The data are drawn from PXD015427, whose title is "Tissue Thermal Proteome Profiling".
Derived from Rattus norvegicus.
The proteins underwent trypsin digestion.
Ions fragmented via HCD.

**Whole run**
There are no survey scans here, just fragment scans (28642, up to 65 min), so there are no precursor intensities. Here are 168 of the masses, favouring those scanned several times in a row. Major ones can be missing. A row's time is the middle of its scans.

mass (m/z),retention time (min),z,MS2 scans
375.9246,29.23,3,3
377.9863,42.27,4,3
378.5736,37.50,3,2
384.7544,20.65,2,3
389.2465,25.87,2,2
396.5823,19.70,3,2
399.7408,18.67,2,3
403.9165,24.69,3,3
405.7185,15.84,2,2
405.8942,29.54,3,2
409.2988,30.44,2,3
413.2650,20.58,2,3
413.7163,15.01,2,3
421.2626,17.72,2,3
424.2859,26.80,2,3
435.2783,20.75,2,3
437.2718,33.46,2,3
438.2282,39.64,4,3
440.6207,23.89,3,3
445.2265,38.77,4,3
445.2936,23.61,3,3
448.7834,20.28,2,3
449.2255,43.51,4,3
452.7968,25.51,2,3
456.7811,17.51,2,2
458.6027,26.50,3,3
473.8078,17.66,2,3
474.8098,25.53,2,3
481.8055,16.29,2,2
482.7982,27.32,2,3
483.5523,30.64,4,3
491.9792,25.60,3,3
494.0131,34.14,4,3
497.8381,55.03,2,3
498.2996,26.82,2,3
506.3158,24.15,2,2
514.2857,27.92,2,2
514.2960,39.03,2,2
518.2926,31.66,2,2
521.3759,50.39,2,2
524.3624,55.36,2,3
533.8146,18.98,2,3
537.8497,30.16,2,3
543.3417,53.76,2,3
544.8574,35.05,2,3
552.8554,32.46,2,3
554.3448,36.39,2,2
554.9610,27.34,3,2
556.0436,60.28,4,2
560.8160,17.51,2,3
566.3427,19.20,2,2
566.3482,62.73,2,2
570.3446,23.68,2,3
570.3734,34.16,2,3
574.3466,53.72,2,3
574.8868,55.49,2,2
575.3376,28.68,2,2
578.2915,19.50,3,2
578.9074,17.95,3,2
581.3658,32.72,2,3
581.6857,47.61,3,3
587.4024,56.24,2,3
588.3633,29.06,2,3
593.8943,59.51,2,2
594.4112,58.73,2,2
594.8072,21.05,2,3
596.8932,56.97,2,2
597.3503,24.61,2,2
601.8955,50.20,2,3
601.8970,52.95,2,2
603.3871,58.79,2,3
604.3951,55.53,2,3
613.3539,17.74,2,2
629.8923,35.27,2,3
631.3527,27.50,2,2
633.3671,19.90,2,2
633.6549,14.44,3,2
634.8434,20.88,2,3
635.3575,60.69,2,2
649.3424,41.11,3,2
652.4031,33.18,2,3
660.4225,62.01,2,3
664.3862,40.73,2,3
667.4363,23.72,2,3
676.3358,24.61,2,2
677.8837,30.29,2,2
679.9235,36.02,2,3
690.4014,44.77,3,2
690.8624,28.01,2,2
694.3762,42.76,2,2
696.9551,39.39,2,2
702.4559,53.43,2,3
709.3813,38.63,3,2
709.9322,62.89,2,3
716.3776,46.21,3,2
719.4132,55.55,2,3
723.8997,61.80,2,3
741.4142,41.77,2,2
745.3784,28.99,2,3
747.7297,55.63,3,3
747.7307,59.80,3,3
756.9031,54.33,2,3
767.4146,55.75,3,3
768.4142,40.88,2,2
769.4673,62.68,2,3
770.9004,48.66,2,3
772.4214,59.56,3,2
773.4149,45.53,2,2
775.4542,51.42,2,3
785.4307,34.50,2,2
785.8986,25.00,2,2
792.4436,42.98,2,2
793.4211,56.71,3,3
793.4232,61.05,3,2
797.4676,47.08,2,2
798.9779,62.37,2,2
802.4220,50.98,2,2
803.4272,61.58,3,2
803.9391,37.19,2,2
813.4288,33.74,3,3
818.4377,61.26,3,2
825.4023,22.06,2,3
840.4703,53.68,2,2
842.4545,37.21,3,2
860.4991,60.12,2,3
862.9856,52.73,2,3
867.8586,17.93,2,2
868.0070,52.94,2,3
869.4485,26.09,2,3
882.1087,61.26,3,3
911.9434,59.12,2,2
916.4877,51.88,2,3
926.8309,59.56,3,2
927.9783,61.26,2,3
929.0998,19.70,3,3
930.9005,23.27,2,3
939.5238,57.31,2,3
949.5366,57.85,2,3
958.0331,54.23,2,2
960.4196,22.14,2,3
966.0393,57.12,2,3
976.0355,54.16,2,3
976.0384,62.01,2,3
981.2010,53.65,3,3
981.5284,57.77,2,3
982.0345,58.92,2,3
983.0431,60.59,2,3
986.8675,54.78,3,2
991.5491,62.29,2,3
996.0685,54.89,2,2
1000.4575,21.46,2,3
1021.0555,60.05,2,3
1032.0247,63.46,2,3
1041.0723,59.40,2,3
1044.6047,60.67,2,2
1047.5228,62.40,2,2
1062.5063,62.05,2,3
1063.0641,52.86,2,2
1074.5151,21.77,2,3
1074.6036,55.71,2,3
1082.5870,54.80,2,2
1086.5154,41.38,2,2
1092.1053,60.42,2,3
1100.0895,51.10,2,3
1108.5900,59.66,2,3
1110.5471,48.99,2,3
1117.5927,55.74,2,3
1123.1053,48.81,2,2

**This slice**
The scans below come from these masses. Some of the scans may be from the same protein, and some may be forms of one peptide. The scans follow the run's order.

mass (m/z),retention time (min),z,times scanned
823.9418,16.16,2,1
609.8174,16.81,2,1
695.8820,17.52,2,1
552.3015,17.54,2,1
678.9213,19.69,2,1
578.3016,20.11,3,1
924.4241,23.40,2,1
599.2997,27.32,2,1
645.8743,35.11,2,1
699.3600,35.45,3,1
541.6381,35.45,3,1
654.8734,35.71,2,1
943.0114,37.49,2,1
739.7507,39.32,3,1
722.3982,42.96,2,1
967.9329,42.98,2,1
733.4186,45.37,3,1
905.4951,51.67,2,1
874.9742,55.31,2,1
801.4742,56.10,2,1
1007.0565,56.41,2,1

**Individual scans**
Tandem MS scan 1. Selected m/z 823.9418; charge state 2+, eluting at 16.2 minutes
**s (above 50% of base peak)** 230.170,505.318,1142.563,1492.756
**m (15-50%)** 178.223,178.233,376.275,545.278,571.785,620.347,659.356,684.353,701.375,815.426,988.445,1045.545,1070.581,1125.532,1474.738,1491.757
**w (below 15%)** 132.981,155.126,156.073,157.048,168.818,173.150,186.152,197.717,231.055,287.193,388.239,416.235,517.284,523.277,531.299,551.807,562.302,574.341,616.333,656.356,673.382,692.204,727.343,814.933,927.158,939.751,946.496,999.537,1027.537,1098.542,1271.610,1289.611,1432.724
Candidate: [TMT6plex]-GEERPTQN[Deamidated]EK[TMT6plex], 0.99
Peak labels:
tag ion 230.170
b1 287.193
y1 376.275
a2 388.239
b2 416.235
y2 505.318
a3 517.284
b3 545.278
y7^2 551.807
b8^2 571.785
y8^2 616.333
y3 620.347
a4 673.382
b4-NH3 684.353
b4 701.375
parent-H2O^2 814.933
parent-NH3^2 815.426
y6 946.496
a7 999.537
b7 1027.537
b8-NH3 1125.532
b8 1142.563
b9 1271.610

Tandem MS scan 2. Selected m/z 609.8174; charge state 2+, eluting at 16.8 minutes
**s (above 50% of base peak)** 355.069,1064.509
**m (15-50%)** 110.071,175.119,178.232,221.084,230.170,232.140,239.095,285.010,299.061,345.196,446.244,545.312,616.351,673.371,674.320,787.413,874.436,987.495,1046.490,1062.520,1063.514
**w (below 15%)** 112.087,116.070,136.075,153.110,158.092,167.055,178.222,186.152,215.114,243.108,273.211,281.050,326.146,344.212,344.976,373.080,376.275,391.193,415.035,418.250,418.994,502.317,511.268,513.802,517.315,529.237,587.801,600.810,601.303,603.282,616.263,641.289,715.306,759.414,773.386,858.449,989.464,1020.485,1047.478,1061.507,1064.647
Candidate: [TMT6plex]-DTVAGNAEGR, 0.99
Peak labels:
imm(R-NH3) 112.087
y1-NH3 158.092
y1 175.119
y2-NH3 215.114
tag ion 230.170
y2 232.140
internal AGN 243.108
b1 345.196
a2 418.250
b2 446.244
a3 517.315
y5-NH3 529.237
b3 545.312
parent-H2O^2 600.810
parent-NH3^2 601.303
y6 603.282
b4 616.351
b5 673.371
y7 674.320
a6 759.414
y8 773.386
b6 787.413
b7 858.449
y9 874.436
b8 987.495

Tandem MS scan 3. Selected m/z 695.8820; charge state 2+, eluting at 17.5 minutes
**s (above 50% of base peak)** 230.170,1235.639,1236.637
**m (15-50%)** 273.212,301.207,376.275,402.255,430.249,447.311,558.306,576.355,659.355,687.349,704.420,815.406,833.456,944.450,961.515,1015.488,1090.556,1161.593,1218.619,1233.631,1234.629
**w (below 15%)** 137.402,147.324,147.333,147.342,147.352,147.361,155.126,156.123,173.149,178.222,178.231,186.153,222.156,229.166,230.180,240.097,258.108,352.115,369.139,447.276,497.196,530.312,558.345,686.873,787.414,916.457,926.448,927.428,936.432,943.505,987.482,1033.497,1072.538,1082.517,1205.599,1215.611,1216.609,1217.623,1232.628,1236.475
Candidate: [TMT6plex]-AEQEQEAK[TMT6plex], 0.99
Peak labels:
tag ion 230.170
internal EQ-H2O 240.097
internal EQ 258.108
a1 273.212
b1 301.207
y1 376.275
a2 402.255
b2 430.249
y2 447.311
a3 530.312
b3 558.306
y3-H2O 558.345
y3 576.355
a4 659.355
parent-H2O^2 686.873
b4 687.349
a5 787.414
b5 815.406
y5 833.456
a6 916.457
b6-H2O 926.448
b6-NH3 927.428
y6-H2O 943.505
b6 944.450
y6 961.515
b7 1015.488
y7-H2O 1072.538
y7 1090.556

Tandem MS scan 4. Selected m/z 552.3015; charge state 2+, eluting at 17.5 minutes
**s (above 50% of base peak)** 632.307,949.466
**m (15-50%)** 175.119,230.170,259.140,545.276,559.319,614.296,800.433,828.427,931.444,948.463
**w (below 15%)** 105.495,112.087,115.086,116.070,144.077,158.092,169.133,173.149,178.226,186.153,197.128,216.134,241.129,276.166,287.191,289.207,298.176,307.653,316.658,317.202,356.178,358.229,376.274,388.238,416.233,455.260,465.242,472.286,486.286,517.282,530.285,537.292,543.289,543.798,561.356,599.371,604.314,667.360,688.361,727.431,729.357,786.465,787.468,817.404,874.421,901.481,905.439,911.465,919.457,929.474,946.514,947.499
Candidate: [TMT6plex]-GEESPVTR, 0.90
Peak labels:
imm(R-NH3) 112.087
y1-NH3 158.092
internal PV-CO 169.133
y1 175.119
internal PV 197.128
tag ion 230.170
y2-NH3 259.140
y2 276.166
b1 287.191
internal PVT 298.176
a2 388.238
b2 416.233
y4-NH3 455.260
y4 472.286
a3 517.282
parent-H2O^2 543.289
b3 545.276
y5 559.319
a4 604.314
b4-H2O 614.296
b4 632.307
y6 688.361
b5 729.357
a6 800.433
y7 817.404
b6 828.427
a7 901.481
b7-H2O 911.465
b7 929.474

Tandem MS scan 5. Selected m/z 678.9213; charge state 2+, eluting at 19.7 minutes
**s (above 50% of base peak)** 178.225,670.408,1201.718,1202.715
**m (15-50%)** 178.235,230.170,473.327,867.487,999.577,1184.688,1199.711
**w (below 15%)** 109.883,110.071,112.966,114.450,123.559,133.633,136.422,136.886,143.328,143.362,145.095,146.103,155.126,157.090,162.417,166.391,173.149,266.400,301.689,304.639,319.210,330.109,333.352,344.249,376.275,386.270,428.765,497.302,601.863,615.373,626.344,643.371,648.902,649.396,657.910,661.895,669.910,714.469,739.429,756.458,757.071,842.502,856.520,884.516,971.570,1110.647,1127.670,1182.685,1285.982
Candidate: [TMT6plex]-RQELQPK[TMT6plex], 0.95
Peak labels:
tag ion 230.170
y1 376.275
b1 386.270
y2 473.327
b2-NH3 497.302
a3 615.373
b3-NH3 626.344
b3 643.371
parent-H2O^2 669.910
parent-NH3^2 670.408
y4 714.469
b4-NH3 739.429
b4 756.458
a5 856.520
b5-NH3 867.487
b5 884.516
y6 971.570

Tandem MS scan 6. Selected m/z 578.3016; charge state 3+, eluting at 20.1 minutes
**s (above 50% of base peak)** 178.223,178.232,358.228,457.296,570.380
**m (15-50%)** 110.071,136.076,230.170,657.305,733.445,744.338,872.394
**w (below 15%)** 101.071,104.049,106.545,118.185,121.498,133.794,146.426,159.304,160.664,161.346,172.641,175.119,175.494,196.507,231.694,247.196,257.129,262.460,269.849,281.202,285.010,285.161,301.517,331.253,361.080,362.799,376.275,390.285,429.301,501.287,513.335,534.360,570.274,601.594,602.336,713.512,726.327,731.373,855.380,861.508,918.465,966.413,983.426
Candidate: [TMT6plex]-QVLYQQSSGHNSR, 0.99
Peak labels:
imm(Q) 101.071
imm(H) 110.071
imm(Y) 136.076
y1 175.119
tag ion 230.170
y4^2 257.129
b1 358.228
a2 429.301
b2 457.296
y5 570.274
b3 570.380
y6 657.305
y7-H2O 726.327
b4 733.445
y7 744.338
b5 861.508
y8 872.394
y9-NH3 983.426

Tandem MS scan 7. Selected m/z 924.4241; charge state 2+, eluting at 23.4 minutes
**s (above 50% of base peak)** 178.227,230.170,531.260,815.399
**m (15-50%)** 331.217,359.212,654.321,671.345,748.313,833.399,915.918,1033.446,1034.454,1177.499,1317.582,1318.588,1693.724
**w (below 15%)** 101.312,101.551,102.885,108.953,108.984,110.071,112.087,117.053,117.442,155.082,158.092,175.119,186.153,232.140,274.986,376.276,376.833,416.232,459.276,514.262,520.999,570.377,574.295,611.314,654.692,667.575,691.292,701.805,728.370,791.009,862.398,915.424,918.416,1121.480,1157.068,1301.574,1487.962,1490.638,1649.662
Candidate: [TMT6plex]-EGDC[Carbamidomethyl]GLGDSGPPGTSGR, 0.99
Peak labels:
imm(R-NH3) 112.087
internal GP 155.082
y1-NH3 158.092
y1 175.119
tag ion 230.170
y2 232.140
a1 331.217
b1 359.212
b2 416.232
b3 531.260
y6 574.295
y7-NH3 654.321
y7 671.345
b4 691.292
y8 728.370
b5 748.313
y9 815.399
parent-H2O^2 915.424
b7 918.416
b8 1033.446
b8 isotope 1034.454
b10 1177.499
y14 1317.582
y14 isotope 1318.588

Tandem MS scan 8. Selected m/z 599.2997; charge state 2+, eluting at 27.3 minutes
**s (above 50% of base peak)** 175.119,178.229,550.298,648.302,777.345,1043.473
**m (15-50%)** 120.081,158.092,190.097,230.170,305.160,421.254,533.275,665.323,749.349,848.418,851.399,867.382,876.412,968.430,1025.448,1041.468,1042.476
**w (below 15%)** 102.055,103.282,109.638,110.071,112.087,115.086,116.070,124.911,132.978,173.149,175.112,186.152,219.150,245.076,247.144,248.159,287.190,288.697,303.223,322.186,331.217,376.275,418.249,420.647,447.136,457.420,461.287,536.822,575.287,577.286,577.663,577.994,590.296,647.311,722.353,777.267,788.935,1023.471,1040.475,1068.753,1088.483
Candidate: [TMT6plex]-TSDDEVFR, 0.99
Peak labels:
imm(E) 102.055
imm(R-NH3) 112.087
imm(F) 120.081
y1-NH3 158.092
y1 175.119
internal VF-CO 219.150
tag ion 230.170
internal DE 245.076
internal VF 247.144
a1 303.223
y2-NH3 305.160
y2 322.186
b1 331.217
b2 418.249
y3 421.254
internal SDDE 447.136
b3 533.275
y4 550.298
parent-H2O^2 590.296
y5-H2O 647.311
b4 648.302
y5 665.323
a5 749.349
b5 777.345
a6 848.418
y7 867.382
b6 876.412
b7 1023.471

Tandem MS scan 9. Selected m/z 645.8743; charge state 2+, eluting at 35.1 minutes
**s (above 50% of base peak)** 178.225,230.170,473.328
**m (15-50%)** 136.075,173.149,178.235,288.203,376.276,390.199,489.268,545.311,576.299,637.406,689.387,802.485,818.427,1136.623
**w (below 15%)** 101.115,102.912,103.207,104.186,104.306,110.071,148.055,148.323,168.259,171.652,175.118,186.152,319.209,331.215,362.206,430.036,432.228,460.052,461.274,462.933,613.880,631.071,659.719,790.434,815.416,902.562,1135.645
Candidate: [TMT6plex]-C[Carbamidomethyl]VSLEPK[TMT6plex], 0.80
Peak labels:
tag ion 230.170
a1 362.206
y1 376.276
b1 390.199
a2 461.274
y2 473.328
b2 489.268
b3 576.299
b4 689.387
a5 790.434
y5 802.485
b5 818.427

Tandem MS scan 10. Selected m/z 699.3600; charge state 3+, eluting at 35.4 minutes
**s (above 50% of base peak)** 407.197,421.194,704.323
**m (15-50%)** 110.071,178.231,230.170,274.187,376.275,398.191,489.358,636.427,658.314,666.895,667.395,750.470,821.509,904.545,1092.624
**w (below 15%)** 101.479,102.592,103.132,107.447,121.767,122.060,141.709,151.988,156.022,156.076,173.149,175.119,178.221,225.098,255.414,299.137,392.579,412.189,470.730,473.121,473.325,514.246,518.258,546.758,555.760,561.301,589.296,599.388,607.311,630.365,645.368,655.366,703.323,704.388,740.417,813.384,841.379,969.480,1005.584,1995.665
Candidate: [TMT6plex]-GAC[Carbamidomethyl]AN[Deamidated]HVSTM[Oxidation]ANFLK[TMT6plex], 0.99
Peak labels:
imm(H) 110.071
tag ion 230.170
y1 376.275
b6-H2O^2 412.189
b6^2 421.194
b7^2 470.730
y2 489.358
b8^2 514.246
b3 518.258
b9-H2O^2 555.760
a4 561.301
b4 589.296
y3 636.427
b5 704.323
y4 750.470
a6 813.384
y5 821.509
b6 841.379
y6-CH4SO 904.545
y8-CH4SO 1092.624

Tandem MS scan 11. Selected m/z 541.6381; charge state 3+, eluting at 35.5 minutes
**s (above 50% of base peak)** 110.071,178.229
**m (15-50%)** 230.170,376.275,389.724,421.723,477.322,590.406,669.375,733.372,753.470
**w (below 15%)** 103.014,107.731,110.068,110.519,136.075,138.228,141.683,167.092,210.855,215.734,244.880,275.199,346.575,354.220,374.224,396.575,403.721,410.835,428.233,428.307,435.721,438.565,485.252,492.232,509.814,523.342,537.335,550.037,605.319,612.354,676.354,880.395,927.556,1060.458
Candidate: [TMT6plex]-M[Oxidation]DLAGHYLTK[TMT6plex], 0.99
Peak labels:
imm(H) 110.071
imm(Y) 136.075
tag ion 230.170
y1 376.275
b2-CH4SO 428.233
b6^2 435.721
y2 477.322
b2 492.232
y3 590.406
b3 605.319
b4-CH4SO 612.354
b5-CH4SO 669.375
b4 676.354
b5 733.372
y4 753.470

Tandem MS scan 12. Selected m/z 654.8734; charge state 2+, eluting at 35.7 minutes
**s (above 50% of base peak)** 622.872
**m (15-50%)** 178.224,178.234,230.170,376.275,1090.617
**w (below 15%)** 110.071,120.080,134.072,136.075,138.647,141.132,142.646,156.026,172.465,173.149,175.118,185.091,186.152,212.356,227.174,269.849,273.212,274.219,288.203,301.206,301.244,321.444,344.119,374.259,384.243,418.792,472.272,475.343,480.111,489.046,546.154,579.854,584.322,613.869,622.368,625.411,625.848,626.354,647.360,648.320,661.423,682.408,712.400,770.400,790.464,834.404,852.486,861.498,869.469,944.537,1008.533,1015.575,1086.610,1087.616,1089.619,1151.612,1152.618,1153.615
Candidate: [TMT6plex]-AM[Oxidation]AEWVK[TMT6plex], 0.99
Peak labels:
tag ion 230.170
a1 273.212
b1 301.206
y1 376.275
b2-CH4SO 384.243
y2 475.343
b4-CH4SO 584.322
parent-CH4SO^2 622.872
b4 648.320
y3 661.423
b5-CH4SO 770.400
y4 790.464
b5 834.404
y5 861.498
b6-CH4SO 869.469
y6-CH4SO 944.537
y6 1008.533

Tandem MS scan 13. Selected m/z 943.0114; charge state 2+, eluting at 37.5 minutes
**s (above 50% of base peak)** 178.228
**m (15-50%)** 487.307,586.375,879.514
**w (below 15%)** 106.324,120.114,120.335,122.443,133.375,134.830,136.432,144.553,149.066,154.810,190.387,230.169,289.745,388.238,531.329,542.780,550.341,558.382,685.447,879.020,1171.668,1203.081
Candidate: [TMT6plex]-GTVVVLNM[Oxidation]M[Oxidation]ESSK[TMT6plex], 0.90
Peak labels:
tag ion 230.169
b2 388.238
b3 487.307
y3 550.341
a4 558.382
b4 586.375
b5 685.447

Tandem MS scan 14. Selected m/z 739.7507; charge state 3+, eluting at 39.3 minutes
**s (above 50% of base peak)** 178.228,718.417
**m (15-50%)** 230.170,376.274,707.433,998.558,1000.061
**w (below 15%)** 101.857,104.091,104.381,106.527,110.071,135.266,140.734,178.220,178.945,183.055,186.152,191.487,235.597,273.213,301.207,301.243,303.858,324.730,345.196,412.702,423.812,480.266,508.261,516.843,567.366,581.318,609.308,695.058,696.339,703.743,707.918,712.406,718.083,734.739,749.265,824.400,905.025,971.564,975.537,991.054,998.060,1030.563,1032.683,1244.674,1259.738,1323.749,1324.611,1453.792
Candidate: [TMT6plex]-DYTSGAM[Oxidation]LTGELK[TMT6plex]K[TMT6plex], 0.99
Peak labels:
tag ion 230.170
b1 345.196
y1 376.274
y3^2 423.812
a2 480.266
b2 508.261
y5^2 516.843
y6^2 567.366
a3 581.318
b3 609.308
b4 696.339
parent-CH4SO^3 718.417
b6 824.400
y5 1032.683

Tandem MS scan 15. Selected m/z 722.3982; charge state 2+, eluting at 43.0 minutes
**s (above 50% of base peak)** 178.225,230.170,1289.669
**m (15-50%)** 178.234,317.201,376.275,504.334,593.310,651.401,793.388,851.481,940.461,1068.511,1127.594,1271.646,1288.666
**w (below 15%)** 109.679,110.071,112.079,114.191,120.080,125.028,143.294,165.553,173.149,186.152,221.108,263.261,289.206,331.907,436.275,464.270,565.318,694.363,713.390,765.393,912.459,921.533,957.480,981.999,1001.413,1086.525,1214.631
Candidate: [TMT6plex]-SFEEAFQK[TMT6plex], 0.99
Peak labels:
imm(F) 120.080
tag ion 230.170
a1 289.206
b1 317.201
y1 376.275
a2 436.275
b2 464.270
y2 504.334
a3 565.318
b3 593.310
y3 651.401
parent-H2O^2 713.390
a5 765.393
b5 793.388
y5 851.481
a6 912.459
b6 940.461
b7 1068.511
y7 1127.594

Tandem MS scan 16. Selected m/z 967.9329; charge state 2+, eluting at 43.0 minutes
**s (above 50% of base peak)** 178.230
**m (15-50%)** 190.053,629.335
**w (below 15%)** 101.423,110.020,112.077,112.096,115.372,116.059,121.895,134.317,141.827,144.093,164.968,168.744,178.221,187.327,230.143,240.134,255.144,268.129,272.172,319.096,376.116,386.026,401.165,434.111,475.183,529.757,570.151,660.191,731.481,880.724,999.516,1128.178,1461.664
Candidate: [Acetyl]-M[Oxidation]EGVDC[Carbamidomethyl]SVALADAAAGSPR, 0.90
Peak labels:
b1 190.053
y2-NH3 255.144
y2 272.172
b2 319.096
b3 376.116
internal EGVD 401.165
b4 475.183
y7 629.335
y11 999.516

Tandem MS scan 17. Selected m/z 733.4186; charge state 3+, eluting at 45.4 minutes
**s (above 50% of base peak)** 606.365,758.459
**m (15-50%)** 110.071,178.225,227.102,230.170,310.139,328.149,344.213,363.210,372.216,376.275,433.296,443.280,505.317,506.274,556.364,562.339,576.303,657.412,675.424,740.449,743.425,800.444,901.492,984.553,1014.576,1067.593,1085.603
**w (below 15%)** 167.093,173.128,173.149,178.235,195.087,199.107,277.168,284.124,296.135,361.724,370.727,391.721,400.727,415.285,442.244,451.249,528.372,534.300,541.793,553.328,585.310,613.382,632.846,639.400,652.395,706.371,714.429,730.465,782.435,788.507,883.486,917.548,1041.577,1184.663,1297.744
Candidate: [TMT6plex]-NVLTTPETVLTGHTEK[TMT6plex], 0.99
Peak labels:
imm(H) 110.071
internal GH-CO 167.093
internal GH 195.087
internal TP 199.107
internal PE 227.102
tag ion 230.170
internal TGH 296.135
internal TPE-H2O 310.139
internal TPE 328.149
b1 344.213
y4-H2O^2 363.210
y4^2 372.216
y1 376.275
y5-H2O^2 391.721
y5^2 400.727
a2 415.285
y6-H2O^2 442.244
b2 443.280
y6^2 451.249
y2 505.317
a3 528.372
b3 556.364
y3 606.365
b4-H2O 639.400
b4 657.412
a5 730.465
b5-H2O 740.449
y4 743.425
b5 758.459
y5-H2O 782.435
y5 800.444
y6-H2O 883.486
y6 901.492
b7 984.553
y7 1014.576
b8-H2O 1067.593
b8 1085.603
b9 1184.663
b10 1297.744
Another precursor seems to contribute: [TMT6plex]-VSHVSTGGGASLELLEGK[TMT6plex] (3+, m/z 733.75): y2 433.296, b3 553.328, y3 562.339, b4 652.395, y4 675.424, y5 788.507, y6 917.548

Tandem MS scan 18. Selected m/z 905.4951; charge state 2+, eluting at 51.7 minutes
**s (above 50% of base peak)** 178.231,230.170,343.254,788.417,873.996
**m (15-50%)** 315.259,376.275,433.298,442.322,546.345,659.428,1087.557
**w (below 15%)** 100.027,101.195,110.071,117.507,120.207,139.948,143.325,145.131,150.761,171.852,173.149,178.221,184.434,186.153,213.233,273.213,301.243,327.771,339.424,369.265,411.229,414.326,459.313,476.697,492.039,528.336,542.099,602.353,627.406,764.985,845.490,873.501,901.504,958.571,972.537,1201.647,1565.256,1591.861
Candidate: [TMT6plex]-LVC[Carbamidomethyl]ADIADISM[Oxidation]K[TMT6plex], 0.99
Peak labels:
tag ion 230.170
a1 315.259
b1 343.254
y1 376.275
a2 414.326
b2 442.322
y2-CH4SO 459.313
y3-CH4SO 546.345
b3 602.353
y4-CH4SO 659.428
b5 788.417
y6-CH4SO 845.490
a6 873.501
b6 901.504
y7-CH4SO 958.571
b7 972.537
b8 1087.557

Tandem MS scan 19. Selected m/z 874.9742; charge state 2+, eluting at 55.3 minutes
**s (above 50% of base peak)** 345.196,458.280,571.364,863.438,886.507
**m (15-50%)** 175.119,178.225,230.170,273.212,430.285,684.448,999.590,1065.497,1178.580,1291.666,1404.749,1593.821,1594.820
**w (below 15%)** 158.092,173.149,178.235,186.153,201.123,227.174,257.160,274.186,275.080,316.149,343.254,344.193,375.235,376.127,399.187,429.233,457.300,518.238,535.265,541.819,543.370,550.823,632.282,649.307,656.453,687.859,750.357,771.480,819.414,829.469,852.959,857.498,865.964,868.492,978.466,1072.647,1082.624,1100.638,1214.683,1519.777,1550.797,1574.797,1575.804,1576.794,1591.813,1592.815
Candidate: [TMT6plex]-DILLSDLTNC[Carbamidomethyl]TVR, 0.99
Peak labels:
y1-NH3 158.092
y1 175.119
internal LS 201.123
internal IL 227.174
tag ion 230.170
y2-NH3 257.160
y2 274.186
internal NC[Carbamidomethyl] 275.080
internal LSD 316.149
b1 345.196
y3 375.235
internal TNC[Carbamidomethyl] 376.127
internal LLSD 429.233
a2 430.285
b2 458.280
y4-NH3 518.238
y4 535.265
a3 543.370
b3 571.364
y5-NH3 632.282
y5 649.307
a4 656.453
b4 684.448
y6 750.357
b5 771.480
y7 863.438
parent-H2O^2 865.964
b6-H2O 868.492
b6 886.507
y8 978.466
b7 999.590
y9 1065.497
a8 1072.647
b8-H2O 1082.624
b8 1100.638
y10 1178.580
b9 1214.683
y11 1291.666
y12 1404.749

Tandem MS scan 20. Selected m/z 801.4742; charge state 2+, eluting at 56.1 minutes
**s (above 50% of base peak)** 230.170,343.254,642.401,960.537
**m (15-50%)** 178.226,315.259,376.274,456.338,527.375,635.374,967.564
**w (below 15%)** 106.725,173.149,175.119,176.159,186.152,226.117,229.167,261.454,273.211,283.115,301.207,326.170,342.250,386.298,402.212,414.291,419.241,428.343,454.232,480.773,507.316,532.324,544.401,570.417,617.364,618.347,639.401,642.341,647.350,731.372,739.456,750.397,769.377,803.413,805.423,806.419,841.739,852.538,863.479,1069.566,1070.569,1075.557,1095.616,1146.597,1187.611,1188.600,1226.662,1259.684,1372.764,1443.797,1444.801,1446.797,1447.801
Candidate: [TMT6plex]-ILADPLDQMK[TMT6plex], 0.99
Peak labels:
tag ion 230.170
a1 315.259
internal DPL 326.170
b1 343.254
y1 376.274
a2 428.343
internal PLDQ 454.232
b2 456.338
y6^2 480.773
y2 507.316
b3 527.375
y3-H2O 617.364
y3-NH3 618.347
y3 635.374
b4 642.401
b5 739.456
y4 750.397
b6 852.538
y5 863.479
y6 960.537
b7 967.564
y7 1075.557
b8 1095.616
y8 1146.597
b9 1226.662
y9 1259.684
Another precursor seems to contribute: [TMT6plex]-ALPQLSDDIPFR (2+, m/z 800.95): y1 175.119, b2 414.291, y3 419.241, y4 532.324, b4 639.401, y5 647.350, b8 1069.566, y10 1187.611

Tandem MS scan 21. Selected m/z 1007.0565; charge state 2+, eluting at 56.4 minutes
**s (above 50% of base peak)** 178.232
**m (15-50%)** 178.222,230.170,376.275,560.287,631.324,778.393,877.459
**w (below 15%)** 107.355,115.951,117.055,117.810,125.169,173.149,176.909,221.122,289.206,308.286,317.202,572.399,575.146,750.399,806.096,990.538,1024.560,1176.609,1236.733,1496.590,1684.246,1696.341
Candidate: [TMT6plex]-SGGEAFVLGEASGFVK[TMT6plex], 0.99
Peak labels:
tag ion 230.170
a1 289.206
b1 317.202
y1 376.275
b4 560.287
b5 631.324
a6 750.399
b6 778.393
b7 877.459
b8 990.538
b10 1176.609

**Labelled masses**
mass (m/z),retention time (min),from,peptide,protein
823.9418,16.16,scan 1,[TMT6plex]-GEERPTQN[Deamidated]EK[TMT6plex],Hnrnpm
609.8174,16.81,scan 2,[TMT6plex]-DTVAGNAEGR,Cad
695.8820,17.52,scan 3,[TMT6plex]-AEQEQEAK[TMT6plex],Ranbp3
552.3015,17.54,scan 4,[TMT6plex]-GEESPVTR,Unc45a
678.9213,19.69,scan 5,[TMT6plex]-RQELQPK[TMT6plex],Tbcc
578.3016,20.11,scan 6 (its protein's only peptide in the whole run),[TMT6plex]-QVLYQQSSGHNSR,Epdr1 (rests on one peptide)
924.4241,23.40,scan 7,[TMT6plex]-EGDC[Carbamidomethyl]GLGDSGPPGTSGR,Cpd
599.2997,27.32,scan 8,[TMT6plex]-TSDDEVFR,Cpd
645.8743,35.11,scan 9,[TMT6plex]-C[Carbamidomethyl]VSLEPK[TMT6plex] (uncertain),"Unc45a, if the peptide is right"
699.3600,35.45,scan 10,[TMT6plex]-GAC[Carbamidomethyl]AN[Deamidated]HVSTM[Oxidation]ANFLK[TMT6plex],Dbnl
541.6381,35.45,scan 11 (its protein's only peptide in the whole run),[TMT6plex]-M[Oxidation]DLAGHYLTK[TMT6plex],Actl9 (rests on one peptide)
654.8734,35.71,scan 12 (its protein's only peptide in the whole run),[TMT6plex]-AM[Oxidation]AEWVK[TMT6plex],Sde2 (rests on one peptide)
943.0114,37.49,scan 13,[TMT6plex]-GTVVVLNM[Oxidation]M[Oxidation]ESSK[TMT6plex],Unc45a
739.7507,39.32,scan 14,[TMT6plex]-DYTSGAM[Oxidation]LTGELK[TMT6plex]K[TMT6plex],Wars1
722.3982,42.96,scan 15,[TMT6plex]-SFEEAFQK[TMT6plex],Cad
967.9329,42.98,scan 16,[Acetyl]-M[Oxidation]EGVDC[Carbamidomethyl]SVALADAAAGSPR,Tbcc
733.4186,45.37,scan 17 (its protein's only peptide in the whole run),[TMT6plex]-NVLTTPETVLTGHTEK[TMT6plex],Coro7 (rests on one peptide)
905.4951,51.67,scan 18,[TMT6plex]-LVC[Carbamidomethyl]ADIADISM[Oxidation]K[TMT6plex],Rnmt
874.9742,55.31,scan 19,[TMT6plex]-DILLSDLTNC[Carbamidomethyl]TVR,Tbcc
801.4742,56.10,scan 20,[TMT6plex]-ILADPLDQMK[TMT6plex],Rtn1
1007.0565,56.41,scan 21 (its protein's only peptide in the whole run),[TMT6plex]-SGGEAFVLGEASGFVK[TMT6plex],Snx18 (rests on one peptide)

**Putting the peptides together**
- Scans 2 and 15: 2 peptides of Multifunctional protein CAD (Cad, A0A8I5ZMM2). These scans cover residues 438-447 and 850-857 of its 2321 residues.
- Scans 4 and 13: 2 peptides of Protein unc-45 homolog A (Unc45a, Q32PZ3). These scans cover residues 882-894 and 915-922 of its 944 residues. Scan 9 may belong here too.
- Scans 5, 16 and 19: 3 peptides of Tubulin-specific chaperone C (Tbcc, M0R7S2). These scans cover residues 1-19, 127-133 and 199-211 of its 340 residues.
- Scans 7 and 8: 2 peptides of Carboxypeptidase D (Cpd, Q9JHW1). These scans cover residues 192-208 and 282-289 of its 1378 residues.